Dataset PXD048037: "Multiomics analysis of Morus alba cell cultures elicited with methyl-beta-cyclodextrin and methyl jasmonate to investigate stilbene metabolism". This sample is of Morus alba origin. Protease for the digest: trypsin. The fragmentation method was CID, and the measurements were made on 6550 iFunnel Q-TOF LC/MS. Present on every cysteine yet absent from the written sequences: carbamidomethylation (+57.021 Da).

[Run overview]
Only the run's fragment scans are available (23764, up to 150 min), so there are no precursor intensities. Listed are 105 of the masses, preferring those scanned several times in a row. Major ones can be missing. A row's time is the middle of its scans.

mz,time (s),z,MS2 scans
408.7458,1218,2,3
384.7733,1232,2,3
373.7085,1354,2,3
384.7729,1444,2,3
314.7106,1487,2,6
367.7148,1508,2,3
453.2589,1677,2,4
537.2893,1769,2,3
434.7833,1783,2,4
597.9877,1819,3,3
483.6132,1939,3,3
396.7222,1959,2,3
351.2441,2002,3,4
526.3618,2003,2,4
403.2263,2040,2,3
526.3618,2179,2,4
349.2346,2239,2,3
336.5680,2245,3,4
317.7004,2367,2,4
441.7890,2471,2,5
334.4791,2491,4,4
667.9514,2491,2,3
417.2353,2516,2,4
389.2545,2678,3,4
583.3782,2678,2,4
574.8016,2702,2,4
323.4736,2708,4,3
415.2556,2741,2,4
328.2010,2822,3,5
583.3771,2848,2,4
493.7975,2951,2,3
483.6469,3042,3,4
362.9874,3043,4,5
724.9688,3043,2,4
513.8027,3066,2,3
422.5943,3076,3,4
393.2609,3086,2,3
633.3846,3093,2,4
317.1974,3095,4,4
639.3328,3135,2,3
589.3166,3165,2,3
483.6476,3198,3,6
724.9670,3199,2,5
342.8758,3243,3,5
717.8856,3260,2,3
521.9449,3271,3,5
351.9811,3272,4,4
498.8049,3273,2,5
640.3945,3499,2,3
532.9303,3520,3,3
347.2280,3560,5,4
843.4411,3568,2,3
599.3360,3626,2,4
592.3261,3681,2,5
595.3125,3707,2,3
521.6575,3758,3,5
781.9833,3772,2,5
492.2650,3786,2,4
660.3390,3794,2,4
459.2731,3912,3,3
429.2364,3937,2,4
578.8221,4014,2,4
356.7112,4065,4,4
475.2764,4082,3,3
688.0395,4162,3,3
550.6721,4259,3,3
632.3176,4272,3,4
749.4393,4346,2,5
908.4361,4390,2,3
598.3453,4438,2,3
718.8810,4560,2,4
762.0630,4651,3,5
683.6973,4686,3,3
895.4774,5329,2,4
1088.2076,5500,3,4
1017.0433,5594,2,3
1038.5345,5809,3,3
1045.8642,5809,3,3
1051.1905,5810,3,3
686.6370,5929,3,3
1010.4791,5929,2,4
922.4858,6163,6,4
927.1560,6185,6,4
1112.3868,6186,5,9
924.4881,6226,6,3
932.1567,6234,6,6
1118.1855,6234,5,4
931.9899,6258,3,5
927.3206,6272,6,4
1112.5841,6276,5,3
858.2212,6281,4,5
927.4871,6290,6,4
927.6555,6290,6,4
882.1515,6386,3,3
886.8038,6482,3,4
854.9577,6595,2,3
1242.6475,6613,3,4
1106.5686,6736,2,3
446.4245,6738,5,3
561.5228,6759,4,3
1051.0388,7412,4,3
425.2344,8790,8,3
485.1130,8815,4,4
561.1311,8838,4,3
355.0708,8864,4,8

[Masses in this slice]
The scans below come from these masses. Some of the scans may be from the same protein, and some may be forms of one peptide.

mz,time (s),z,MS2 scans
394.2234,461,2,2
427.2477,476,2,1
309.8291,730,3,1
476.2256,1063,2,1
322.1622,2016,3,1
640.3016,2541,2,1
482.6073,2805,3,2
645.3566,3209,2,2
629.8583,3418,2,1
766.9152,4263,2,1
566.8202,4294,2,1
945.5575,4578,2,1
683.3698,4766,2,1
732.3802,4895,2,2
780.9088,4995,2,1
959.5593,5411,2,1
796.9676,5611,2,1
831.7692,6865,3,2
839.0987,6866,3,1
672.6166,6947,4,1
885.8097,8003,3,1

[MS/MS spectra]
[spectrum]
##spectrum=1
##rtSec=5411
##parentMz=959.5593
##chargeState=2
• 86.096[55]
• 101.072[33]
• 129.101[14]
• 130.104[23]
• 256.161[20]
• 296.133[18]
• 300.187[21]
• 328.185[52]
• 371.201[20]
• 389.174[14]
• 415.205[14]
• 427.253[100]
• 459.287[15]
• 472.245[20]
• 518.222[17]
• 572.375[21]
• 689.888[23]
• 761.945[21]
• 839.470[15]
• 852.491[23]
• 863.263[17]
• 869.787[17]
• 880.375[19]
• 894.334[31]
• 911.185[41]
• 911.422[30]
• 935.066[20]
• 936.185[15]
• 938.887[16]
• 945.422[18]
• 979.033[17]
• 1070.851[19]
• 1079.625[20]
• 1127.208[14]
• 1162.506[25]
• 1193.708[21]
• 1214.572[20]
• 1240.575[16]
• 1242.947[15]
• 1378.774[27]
Interpretation: [Formyl]-SVLVLGGAGGVGTHIIQLAK
Confidence: 35%
Runners-up: anything else, 65%
Peak assignments:
ion	m/z
y4	459.287
y5	572.375
y12	1193.708
y15	1378.774
y15(2+)	689.888
b3	328.185
b4	427.253
b10	839.470
y1-H2O	129.101
a3	300.187
int GTH	296.133
L/I immonium	86.096
Q immonium	101.072

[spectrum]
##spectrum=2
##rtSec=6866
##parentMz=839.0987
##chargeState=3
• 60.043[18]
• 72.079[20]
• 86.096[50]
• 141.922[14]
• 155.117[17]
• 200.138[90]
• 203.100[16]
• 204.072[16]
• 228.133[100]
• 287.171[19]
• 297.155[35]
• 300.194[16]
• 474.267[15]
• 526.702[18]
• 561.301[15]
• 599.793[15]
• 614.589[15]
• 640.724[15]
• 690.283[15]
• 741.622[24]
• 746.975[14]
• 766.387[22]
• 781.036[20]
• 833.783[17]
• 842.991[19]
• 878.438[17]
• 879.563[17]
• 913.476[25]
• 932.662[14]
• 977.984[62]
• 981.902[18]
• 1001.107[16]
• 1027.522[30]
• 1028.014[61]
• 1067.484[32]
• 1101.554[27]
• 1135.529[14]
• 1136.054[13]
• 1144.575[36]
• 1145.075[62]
Interpretation: none found

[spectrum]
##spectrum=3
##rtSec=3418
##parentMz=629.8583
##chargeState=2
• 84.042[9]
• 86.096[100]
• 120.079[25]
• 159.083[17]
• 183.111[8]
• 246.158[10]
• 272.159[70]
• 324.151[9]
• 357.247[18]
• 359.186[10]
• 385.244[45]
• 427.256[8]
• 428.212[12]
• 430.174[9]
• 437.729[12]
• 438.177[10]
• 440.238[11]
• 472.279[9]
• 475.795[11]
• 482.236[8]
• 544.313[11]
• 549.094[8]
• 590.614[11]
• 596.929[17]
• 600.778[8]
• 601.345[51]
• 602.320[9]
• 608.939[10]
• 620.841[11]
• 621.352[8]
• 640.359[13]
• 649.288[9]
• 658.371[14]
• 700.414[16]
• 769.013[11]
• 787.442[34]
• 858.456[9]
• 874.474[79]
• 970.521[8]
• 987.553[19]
Interpretation: TGLISSVGNLAAR
Confidence: 99%
Peak assignments:
ion	m/z
y2	246.158
y5	544.313
y6	601.345
y7	700.414
y8	787.442
y9	874.474
y10	987.553
b3	272.159
b4	385.244
b5	472.279
b7	658.371
y10-NH3	970.521
b7-H2O	640.359
a4	357.247
precursor-NH3(2+)	621.352
L/I immonium	86.096

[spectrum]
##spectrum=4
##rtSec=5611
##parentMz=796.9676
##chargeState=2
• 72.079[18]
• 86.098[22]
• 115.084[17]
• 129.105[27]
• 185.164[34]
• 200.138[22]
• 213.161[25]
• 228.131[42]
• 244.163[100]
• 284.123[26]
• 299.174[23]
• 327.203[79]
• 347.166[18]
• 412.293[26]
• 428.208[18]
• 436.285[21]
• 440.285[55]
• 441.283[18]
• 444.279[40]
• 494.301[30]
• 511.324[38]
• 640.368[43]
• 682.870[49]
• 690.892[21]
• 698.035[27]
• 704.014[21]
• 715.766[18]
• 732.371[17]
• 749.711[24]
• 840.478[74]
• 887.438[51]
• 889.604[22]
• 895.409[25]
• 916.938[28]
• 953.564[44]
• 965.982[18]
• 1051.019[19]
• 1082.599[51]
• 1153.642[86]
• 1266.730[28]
Interpretation: LVNLAEIDPLASLPK
Confidence: 99%
Peak assignments:
ion	m/z
y2	244.163
y4	444.279
y8	840.478
y9	953.564
y10	1082.599
y11	1153.642
y12	1266.730
y13(2+)	690.892
b2	213.161
b3	327.203
b4	440.285
b5	511.324
b6	640.368
b5-NH3	494.301
a2	185.164
a4	412.293
V immonium	72.079
L/I immonium	86.098

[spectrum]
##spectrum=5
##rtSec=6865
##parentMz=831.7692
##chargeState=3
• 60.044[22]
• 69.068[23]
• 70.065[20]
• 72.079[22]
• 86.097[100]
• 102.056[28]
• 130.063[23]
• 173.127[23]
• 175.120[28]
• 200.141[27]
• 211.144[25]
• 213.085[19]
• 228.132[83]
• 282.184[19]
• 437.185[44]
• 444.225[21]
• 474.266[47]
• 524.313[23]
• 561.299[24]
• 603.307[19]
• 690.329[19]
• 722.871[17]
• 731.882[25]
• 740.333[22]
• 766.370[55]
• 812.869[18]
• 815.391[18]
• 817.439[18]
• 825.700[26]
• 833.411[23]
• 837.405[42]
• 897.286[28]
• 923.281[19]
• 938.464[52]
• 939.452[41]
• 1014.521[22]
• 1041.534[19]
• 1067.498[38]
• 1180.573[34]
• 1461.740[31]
Interpretation: NLSFVEAASLPLAIETAYEGLER
Confidence: 99%
Peak assignments:
ion	m/z
y1	175.120
y4	474.266
y5	603.307
y6	766.370
y7	837.405
y8	938.464
y9	1067.498
y10	1180.573
y13	1461.740
b2	228.132
b5	561.299
y13-NH3(2+)	722.871
b4-H2O	444.225
b8-NH3	815.391
b10-H2O	1014.521
a2	200.141
int LP	211.144
S immonium	60.044
P immonium	70.065
V immonium	72.079
L/I immonium	86.097
E immonium	102.056

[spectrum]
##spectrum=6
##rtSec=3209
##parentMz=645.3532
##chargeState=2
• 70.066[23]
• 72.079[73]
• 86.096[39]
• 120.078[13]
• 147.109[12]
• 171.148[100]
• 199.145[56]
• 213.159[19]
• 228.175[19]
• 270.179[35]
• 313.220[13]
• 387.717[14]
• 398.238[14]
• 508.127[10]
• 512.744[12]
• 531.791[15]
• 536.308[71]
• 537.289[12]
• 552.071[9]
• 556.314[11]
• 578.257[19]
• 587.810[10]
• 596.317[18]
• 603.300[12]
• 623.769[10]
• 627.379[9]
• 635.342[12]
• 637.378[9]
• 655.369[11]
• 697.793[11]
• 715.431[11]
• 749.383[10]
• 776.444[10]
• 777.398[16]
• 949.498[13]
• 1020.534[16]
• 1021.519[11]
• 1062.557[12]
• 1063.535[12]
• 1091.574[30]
Interpretation: VVAASLNPIDYK
Confidence: 90%
Peak assignments:
ion	m/z
y5	635.342
y6	749.383
y8	949.498
y9	1020.534
y10	1091.574
b2	199.145
b3	270.179
b7	655.369
y10-H2O(2+)	537.289
b7-H2O	637.378
a2	171.148
a7	627.379
P immonium	70.066
V immonium	72.079
L/I immonium	86.096

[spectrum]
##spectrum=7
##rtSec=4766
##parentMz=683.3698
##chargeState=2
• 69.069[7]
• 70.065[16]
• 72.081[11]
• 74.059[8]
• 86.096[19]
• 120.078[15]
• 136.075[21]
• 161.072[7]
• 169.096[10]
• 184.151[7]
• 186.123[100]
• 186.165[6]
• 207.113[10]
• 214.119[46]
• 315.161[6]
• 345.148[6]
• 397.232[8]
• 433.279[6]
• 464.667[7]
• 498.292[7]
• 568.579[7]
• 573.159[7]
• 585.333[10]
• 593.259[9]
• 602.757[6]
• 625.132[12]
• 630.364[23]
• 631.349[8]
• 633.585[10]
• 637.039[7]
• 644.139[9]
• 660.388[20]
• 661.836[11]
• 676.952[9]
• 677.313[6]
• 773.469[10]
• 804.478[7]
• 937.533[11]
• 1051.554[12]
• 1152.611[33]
Interpretation: NVTDYIVDIVSK
Confidence: 90%
Peak assignments:
ion	m/z
y6	660.388
y7	773.469
y9	1051.554
y10	1152.611
b2	214.119
b3	315.161
b5	593.259
a2	186.123
V immonium	72.081
T immonium	74.059
L/I immonium	86.096
Y immonium	136.075

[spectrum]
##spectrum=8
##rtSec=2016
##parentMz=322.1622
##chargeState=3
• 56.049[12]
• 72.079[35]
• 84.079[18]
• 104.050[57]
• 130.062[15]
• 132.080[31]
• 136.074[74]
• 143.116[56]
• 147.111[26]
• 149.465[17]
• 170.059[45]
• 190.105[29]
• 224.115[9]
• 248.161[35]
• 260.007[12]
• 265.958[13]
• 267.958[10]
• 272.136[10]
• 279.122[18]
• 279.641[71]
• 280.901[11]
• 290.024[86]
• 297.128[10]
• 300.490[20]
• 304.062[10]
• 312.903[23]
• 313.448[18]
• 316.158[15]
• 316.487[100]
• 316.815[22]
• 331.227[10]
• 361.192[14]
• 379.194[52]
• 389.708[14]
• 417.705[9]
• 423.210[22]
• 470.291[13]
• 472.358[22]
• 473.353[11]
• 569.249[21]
Interpretation: WHVYMTK
Confidence: 75%
Runners-up: anything else, 25%
Peak assignments:
ion	m/z
y1	147.111
y2	248.161
y3	379.194
y3(2+)	190.105
b3	423.210
y3-H2O	361.192
precursor-H2O(3+)	316.158
precursor-NH3(3+)	316.487
V immonium	72.079
K-NH3 immonium	84.079
M immonium	104.050
Y immonium	136.074

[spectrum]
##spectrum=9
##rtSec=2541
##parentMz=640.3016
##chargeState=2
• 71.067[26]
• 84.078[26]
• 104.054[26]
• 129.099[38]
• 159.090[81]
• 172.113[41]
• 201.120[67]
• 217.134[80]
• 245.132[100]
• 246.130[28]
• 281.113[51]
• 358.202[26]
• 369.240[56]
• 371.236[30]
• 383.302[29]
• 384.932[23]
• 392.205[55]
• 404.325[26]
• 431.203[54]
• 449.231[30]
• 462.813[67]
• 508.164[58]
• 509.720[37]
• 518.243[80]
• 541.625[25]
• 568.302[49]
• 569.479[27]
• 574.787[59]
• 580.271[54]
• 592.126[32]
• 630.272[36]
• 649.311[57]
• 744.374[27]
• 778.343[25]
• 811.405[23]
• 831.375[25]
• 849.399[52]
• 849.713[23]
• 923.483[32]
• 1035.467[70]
Interpretation: MLWAEAEGTGSK
Confidence: 99%
Peak assignments:
ion	m/z
y5	449.231
y7	649.311
y8	778.343
y9	849.399
y10	1035.467
y10(2+)	518.243
y11(2+)	574.787
b2	245.132
b3	431.203
b7	831.375
y10-NH3(2+)	509.720
a2	217.134
M immonium	104.054
W immonium	159.090

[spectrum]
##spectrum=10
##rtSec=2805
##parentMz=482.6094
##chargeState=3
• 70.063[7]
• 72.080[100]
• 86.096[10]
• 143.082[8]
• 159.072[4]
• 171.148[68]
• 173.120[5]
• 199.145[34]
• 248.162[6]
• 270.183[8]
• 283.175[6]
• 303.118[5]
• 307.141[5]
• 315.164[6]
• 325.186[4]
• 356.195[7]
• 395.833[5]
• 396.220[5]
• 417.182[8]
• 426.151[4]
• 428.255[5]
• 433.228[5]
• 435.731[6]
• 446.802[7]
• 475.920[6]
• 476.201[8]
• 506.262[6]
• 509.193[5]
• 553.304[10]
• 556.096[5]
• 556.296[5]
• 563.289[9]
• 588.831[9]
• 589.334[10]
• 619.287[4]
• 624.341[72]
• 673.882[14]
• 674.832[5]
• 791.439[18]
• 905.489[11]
Relative to scan 6, the neutral mass is about 156.11 Da heavier. Shared peaks include scan 6's b2 and b3. Moved by the same mass: that scan's y5 to 791.439 (y6 here), y6 to 905.489 (y7 here).
Interpretation: VVAASLNPIDYKR
Confidence: 99%
Peak assignments:
ion	m/z
y6	791.439
y6(2+)	396.220
y7	905.489
y9(2+)	553.304
y10(2+)	588.831
y11(2+)	624.341
y12(2+)	673.882
b2	199.145
b3	270.183
b5	428.255
y4-H2O	563.289
a2	171.148
int AA	143.082
int LNP	325.186
P immonium	70.063
V immonium	72.080
L/I immonium	86.096
y10(2+) iso1	589.334

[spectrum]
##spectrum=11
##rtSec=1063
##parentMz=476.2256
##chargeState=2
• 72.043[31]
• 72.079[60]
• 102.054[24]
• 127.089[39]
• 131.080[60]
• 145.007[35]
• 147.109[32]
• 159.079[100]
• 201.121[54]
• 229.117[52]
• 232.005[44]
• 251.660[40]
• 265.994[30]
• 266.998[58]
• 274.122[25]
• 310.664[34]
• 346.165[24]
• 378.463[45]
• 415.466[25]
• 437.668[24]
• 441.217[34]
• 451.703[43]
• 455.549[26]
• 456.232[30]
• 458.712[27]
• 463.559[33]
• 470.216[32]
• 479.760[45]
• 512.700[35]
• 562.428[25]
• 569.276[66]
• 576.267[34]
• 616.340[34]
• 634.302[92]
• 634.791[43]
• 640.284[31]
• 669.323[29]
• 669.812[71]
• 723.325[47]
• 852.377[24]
Interpretation: VEFNEEGK
Confidence: 90%
Peak assignments:
ion	m/z
y5	576.267
y6	723.325
y7	852.377
b2	229.117
a2	201.121
V immonium	72.079
E immonium	102.054

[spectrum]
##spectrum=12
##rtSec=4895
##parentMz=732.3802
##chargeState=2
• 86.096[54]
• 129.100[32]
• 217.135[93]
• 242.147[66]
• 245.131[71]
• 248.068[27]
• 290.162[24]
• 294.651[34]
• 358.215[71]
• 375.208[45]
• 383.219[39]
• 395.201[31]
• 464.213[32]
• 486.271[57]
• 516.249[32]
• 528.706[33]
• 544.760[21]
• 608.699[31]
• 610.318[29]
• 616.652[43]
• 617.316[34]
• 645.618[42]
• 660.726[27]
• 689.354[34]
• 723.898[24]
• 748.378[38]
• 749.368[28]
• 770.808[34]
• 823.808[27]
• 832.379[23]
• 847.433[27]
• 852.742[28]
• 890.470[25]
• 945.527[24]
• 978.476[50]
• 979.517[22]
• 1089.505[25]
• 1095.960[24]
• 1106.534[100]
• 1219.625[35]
Interpretation: MLIQMVETELEK
Confidence: 90%
Peak assignments:
ion	m/z
y6	748.378
y7	847.433
y8	978.476
y9	1106.534
y10	1219.625
y10(2+)	610.318
b2	245.131
b3	358.215
b4	486.271
b5	617.316
y9-NH3	1089.505
y9-H2O(2+)	544.760
a2	217.135
int IQ	242.147
L/I immonium	86.096

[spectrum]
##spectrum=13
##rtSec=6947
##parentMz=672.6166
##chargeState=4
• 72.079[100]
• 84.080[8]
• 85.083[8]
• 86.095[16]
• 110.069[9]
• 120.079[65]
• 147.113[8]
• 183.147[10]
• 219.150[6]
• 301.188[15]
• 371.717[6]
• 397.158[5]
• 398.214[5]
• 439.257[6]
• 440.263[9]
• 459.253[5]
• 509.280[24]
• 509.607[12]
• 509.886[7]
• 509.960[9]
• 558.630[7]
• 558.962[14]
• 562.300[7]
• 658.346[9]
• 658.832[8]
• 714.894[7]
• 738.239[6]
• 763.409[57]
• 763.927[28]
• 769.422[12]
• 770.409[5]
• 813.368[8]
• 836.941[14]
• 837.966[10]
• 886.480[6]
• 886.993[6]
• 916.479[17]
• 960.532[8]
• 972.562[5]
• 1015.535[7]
Interpretation: no confident match

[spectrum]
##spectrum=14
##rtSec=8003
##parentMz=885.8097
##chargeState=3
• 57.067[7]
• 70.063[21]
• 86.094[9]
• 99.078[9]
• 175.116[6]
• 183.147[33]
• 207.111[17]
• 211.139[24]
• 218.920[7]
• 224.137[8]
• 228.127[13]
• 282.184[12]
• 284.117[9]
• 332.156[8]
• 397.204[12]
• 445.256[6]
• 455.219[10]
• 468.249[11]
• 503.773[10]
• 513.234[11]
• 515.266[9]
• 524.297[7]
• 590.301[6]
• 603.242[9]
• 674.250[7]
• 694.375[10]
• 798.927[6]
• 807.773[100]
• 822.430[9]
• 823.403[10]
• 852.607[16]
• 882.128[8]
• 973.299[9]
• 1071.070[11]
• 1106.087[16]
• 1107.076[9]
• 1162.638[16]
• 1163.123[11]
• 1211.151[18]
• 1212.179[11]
Interpretation: no peptide assigned

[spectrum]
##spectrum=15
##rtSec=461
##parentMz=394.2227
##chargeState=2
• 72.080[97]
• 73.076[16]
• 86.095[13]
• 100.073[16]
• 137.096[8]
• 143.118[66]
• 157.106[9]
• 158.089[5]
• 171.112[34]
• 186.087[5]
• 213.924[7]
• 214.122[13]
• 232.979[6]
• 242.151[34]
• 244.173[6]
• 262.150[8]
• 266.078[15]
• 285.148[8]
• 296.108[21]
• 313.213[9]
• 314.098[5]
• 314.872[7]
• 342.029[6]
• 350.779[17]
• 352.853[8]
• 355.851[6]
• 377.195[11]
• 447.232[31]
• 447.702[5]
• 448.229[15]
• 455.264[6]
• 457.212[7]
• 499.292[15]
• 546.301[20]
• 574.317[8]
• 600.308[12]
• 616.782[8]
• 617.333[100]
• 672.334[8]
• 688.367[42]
Interpretation: VAAVNASR
Confidence: 90%
Peak assignments:
ion	m/z
y2	262.150
y4	447.232
y5	546.301
y6	617.333
y7	688.367
b2	171.112
b3	242.151
b5	455.264
y6-NH3	600.308
a2	143.118
int NA	186.087
V immonium	72.080

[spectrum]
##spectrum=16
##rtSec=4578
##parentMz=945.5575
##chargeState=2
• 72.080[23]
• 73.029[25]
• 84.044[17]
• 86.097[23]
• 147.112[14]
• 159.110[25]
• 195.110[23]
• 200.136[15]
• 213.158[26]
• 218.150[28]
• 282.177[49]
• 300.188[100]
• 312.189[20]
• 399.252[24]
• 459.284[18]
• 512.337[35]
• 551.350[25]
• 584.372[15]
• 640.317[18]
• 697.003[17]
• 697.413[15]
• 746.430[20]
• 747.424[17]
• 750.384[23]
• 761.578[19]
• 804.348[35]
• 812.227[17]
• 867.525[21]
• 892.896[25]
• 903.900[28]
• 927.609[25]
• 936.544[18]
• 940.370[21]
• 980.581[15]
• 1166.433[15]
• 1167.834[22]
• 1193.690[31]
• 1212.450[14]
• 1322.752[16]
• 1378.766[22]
Interpretation: SVLVLGGAGGVGTHIIQLAK
Confidence: 90%
Peak assignments:
ion	m/z
y1	147.112
y2	218.150
y4	459.284
y9	980.581
y12	1193.690
y15	1378.766
y16(2+)	746.430
b3	300.188
b4	399.252
b5	512.337
b8	697.413
y2-H2O	200.136
b3-H2O	282.177
b6-H2O	551.350
a2	159.110
precursor-H2O(2+)	936.544
int VL	213.158
V immonium	72.080
Q-NH3 immonium	84.044
L/I immonium	86.097

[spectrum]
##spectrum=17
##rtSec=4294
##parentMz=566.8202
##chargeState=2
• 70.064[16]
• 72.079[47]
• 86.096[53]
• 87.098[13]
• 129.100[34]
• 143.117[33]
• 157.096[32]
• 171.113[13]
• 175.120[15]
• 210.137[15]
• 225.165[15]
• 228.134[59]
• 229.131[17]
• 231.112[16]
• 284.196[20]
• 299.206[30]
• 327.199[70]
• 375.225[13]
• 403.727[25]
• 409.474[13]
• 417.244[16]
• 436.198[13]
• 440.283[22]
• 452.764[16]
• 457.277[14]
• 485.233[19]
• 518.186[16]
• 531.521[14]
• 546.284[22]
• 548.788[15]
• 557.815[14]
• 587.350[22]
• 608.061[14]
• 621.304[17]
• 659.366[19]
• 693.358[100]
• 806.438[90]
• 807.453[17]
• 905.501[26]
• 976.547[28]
Interpretation: GVAVIFEEIR
Confidence: 99%
Peak assignments:
ion	m/z
y1	175.120
y3	417.244
y4	546.284
y5	693.358
y6	806.438
y6(2+)	403.727
y7	905.501
y8	976.547
b2	157.096
b3	228.134
b4	327.199
b5	440.283
b6	587.350
a2	129.100
a4	299.206
precursor-H2O(2+)	557.815
int VA-CO	143.117
int VA	171.113
int AVI	284.196
V immonium	72.079
L/I immonium	86.096
L/I immonium iso1	87.098

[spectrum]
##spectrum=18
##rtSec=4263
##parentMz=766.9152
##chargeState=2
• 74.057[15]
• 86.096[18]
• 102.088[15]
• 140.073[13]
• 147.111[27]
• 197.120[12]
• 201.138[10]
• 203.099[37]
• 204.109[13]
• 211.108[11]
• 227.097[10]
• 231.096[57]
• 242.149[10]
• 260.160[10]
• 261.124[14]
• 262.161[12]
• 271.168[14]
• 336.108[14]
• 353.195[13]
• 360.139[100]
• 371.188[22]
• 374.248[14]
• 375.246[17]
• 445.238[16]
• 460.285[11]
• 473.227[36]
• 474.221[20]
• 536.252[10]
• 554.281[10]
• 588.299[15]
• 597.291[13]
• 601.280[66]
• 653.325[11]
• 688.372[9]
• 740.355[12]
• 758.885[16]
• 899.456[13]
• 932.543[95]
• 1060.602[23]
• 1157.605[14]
Interpretation: TEELQPYVLDVVK
Confidence: 99%
Peak assignments:
ion	m/z
y1	147.111
y4	460.285
y8	932.543
y9	1060.602
b2	231.096
b3	360.139
b4	473.227
b5	601.280
a2	203.099
int LQ	242.149
int PY	261.124
int ELQ	371.188
int PYVLD	588.299
L/I immonium	86.096

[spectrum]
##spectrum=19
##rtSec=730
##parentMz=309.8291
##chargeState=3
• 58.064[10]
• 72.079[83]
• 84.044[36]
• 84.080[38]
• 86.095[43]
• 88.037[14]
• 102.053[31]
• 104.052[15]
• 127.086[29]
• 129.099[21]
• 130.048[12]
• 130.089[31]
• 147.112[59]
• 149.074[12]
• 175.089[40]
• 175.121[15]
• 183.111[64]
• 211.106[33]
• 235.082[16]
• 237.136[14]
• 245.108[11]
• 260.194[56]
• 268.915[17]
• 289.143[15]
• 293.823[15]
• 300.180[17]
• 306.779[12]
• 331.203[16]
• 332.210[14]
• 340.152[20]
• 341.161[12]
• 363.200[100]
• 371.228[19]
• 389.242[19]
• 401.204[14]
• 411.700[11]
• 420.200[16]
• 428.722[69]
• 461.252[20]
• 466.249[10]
Interpretation: AMNHVIDK
Confidence: 90%
Peak assignments:
ion	m/z
y1	147.112
y6(2+)	363.200
y7(2+)	428.722
y1-NH3	130.089
y7-NH3(2+)	420.200
a2	175.089
int HV	237.136
V immonium	72.079
K-NH3 immonium	84.080
L/I immonium	86.095
M immonium	104.052

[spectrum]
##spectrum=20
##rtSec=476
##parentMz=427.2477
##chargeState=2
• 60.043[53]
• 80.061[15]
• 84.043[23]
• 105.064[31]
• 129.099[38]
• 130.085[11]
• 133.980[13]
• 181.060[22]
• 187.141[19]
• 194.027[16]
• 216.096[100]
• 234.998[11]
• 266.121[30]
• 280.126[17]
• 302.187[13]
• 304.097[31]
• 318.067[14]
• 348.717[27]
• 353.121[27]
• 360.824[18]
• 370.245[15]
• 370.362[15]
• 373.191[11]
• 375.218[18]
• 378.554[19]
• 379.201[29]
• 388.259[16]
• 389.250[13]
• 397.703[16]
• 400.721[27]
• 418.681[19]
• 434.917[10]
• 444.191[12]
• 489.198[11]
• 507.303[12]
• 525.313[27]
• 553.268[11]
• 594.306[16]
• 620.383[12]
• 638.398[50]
Interpretation: SQIHQLK
Confidence: 98%
Peak assignments:
ion	m/z
y3	388.259
y4	525.313
y5	638.398
b2	216.096
b5	594.306
y1-NH3	130.085
y3-H2O	370.245
y4-H2O	507.303
y6-NH3(2+)	375.218
a1	60.043

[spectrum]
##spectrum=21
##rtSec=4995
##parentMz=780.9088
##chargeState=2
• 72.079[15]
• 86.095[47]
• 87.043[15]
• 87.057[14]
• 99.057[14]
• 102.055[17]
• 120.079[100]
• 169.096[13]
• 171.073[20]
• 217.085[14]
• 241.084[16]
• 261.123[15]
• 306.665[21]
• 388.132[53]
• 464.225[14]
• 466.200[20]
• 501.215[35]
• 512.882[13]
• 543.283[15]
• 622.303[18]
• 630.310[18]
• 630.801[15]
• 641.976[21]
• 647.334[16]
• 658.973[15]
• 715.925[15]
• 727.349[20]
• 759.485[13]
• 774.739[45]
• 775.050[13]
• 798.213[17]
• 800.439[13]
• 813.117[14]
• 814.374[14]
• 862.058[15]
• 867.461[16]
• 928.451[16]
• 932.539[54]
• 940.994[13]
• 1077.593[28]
Interpretation: no peptide assigned

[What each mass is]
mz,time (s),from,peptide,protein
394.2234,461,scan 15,VAAVNASR,Aspartate aminotransferase (W9QJN2)
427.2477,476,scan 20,SQIHQLK,NHP2-like protein 1 (W9QUF8)
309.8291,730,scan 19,AMNHVIDK,Probable voltage-gated potassium channel subunit beta (W9R938)
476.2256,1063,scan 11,VEFNEEGK,Guanosine nucleotide diphosphate dissociation inhibitor (W9RN40)
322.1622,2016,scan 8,WHVYMTK (uncertain),"Aspartate aminotransferase (W9QJN2), if the peptide is right"
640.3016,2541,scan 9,MLWAEAEGTGSK,Trihelix transcription factor GT-3b (W9RYU5)
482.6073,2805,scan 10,VVAASLNPIDYKR,Quinone oxidoreductase-like protein (W9S0M4)
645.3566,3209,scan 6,VVAASLNPIDYK,Quinone oxidoreductase-like protein (W9S0M4)
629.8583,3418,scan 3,TGLISSVGNLAAR,PFP-BETA
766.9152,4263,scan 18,TEELQPYVLDVVK,Aspartate aminotransferase (W9QJN2)
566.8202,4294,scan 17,GVAVIFEEIR,PFK
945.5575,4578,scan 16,SVLVLGGAGGVGTHIIQLAK,Quinone oxidoreductase-like protein (W9S0M4)
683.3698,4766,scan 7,NVTDYIVDIVSK,PFP-BETA
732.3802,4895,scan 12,MLIQMVETELEK,PFP-BETA
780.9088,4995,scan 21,unknown,-
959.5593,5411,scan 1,[Formyl]-SVLVLGGAGGVGTHIIQLAK (only a guess),"Quinone oxidoreductase-like protein (W9S0M4), if the peptide is right"
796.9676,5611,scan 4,LVNLAEIDPLASLPK,U2 small nuclear ribonucleoprotein A (W9S9M5)
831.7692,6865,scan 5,NLSFVEAASLPLAIETAYEGLER,Quinone oxidoreductase-like protein (W9S0M4)
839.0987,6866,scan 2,unknown,-
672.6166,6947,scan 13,unknown,-
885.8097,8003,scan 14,unknown,-

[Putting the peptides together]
- Scans 3, 7 and 12: 3 peptides of Pyrophosphate--fructose 6-phosphate 1-phosphotransferase subunit beta (PFP-BETA, W9RHD5, Morus notabilis). These scans cover residues 307-318, 407-418 and 469-481 of its 565 residues.
- Scans 5, 6, 10 and 16: 4 peptides of Quinone oxidoreductase-like protein (L484_020497, W9S0M4, Morus notabilis). These scans cover residues 51-63, 137-159 and 167-186 of its 323 residues. Scan 1 may belong here too.
- Scans 15 and 18: 2 peptides of Aspartate aminotransferase (L484_014455, W9QJN2, Morus notabilis). These scans cover residues 58-65 and 102-114 of its 482 residues. Scan 8 may belong here too.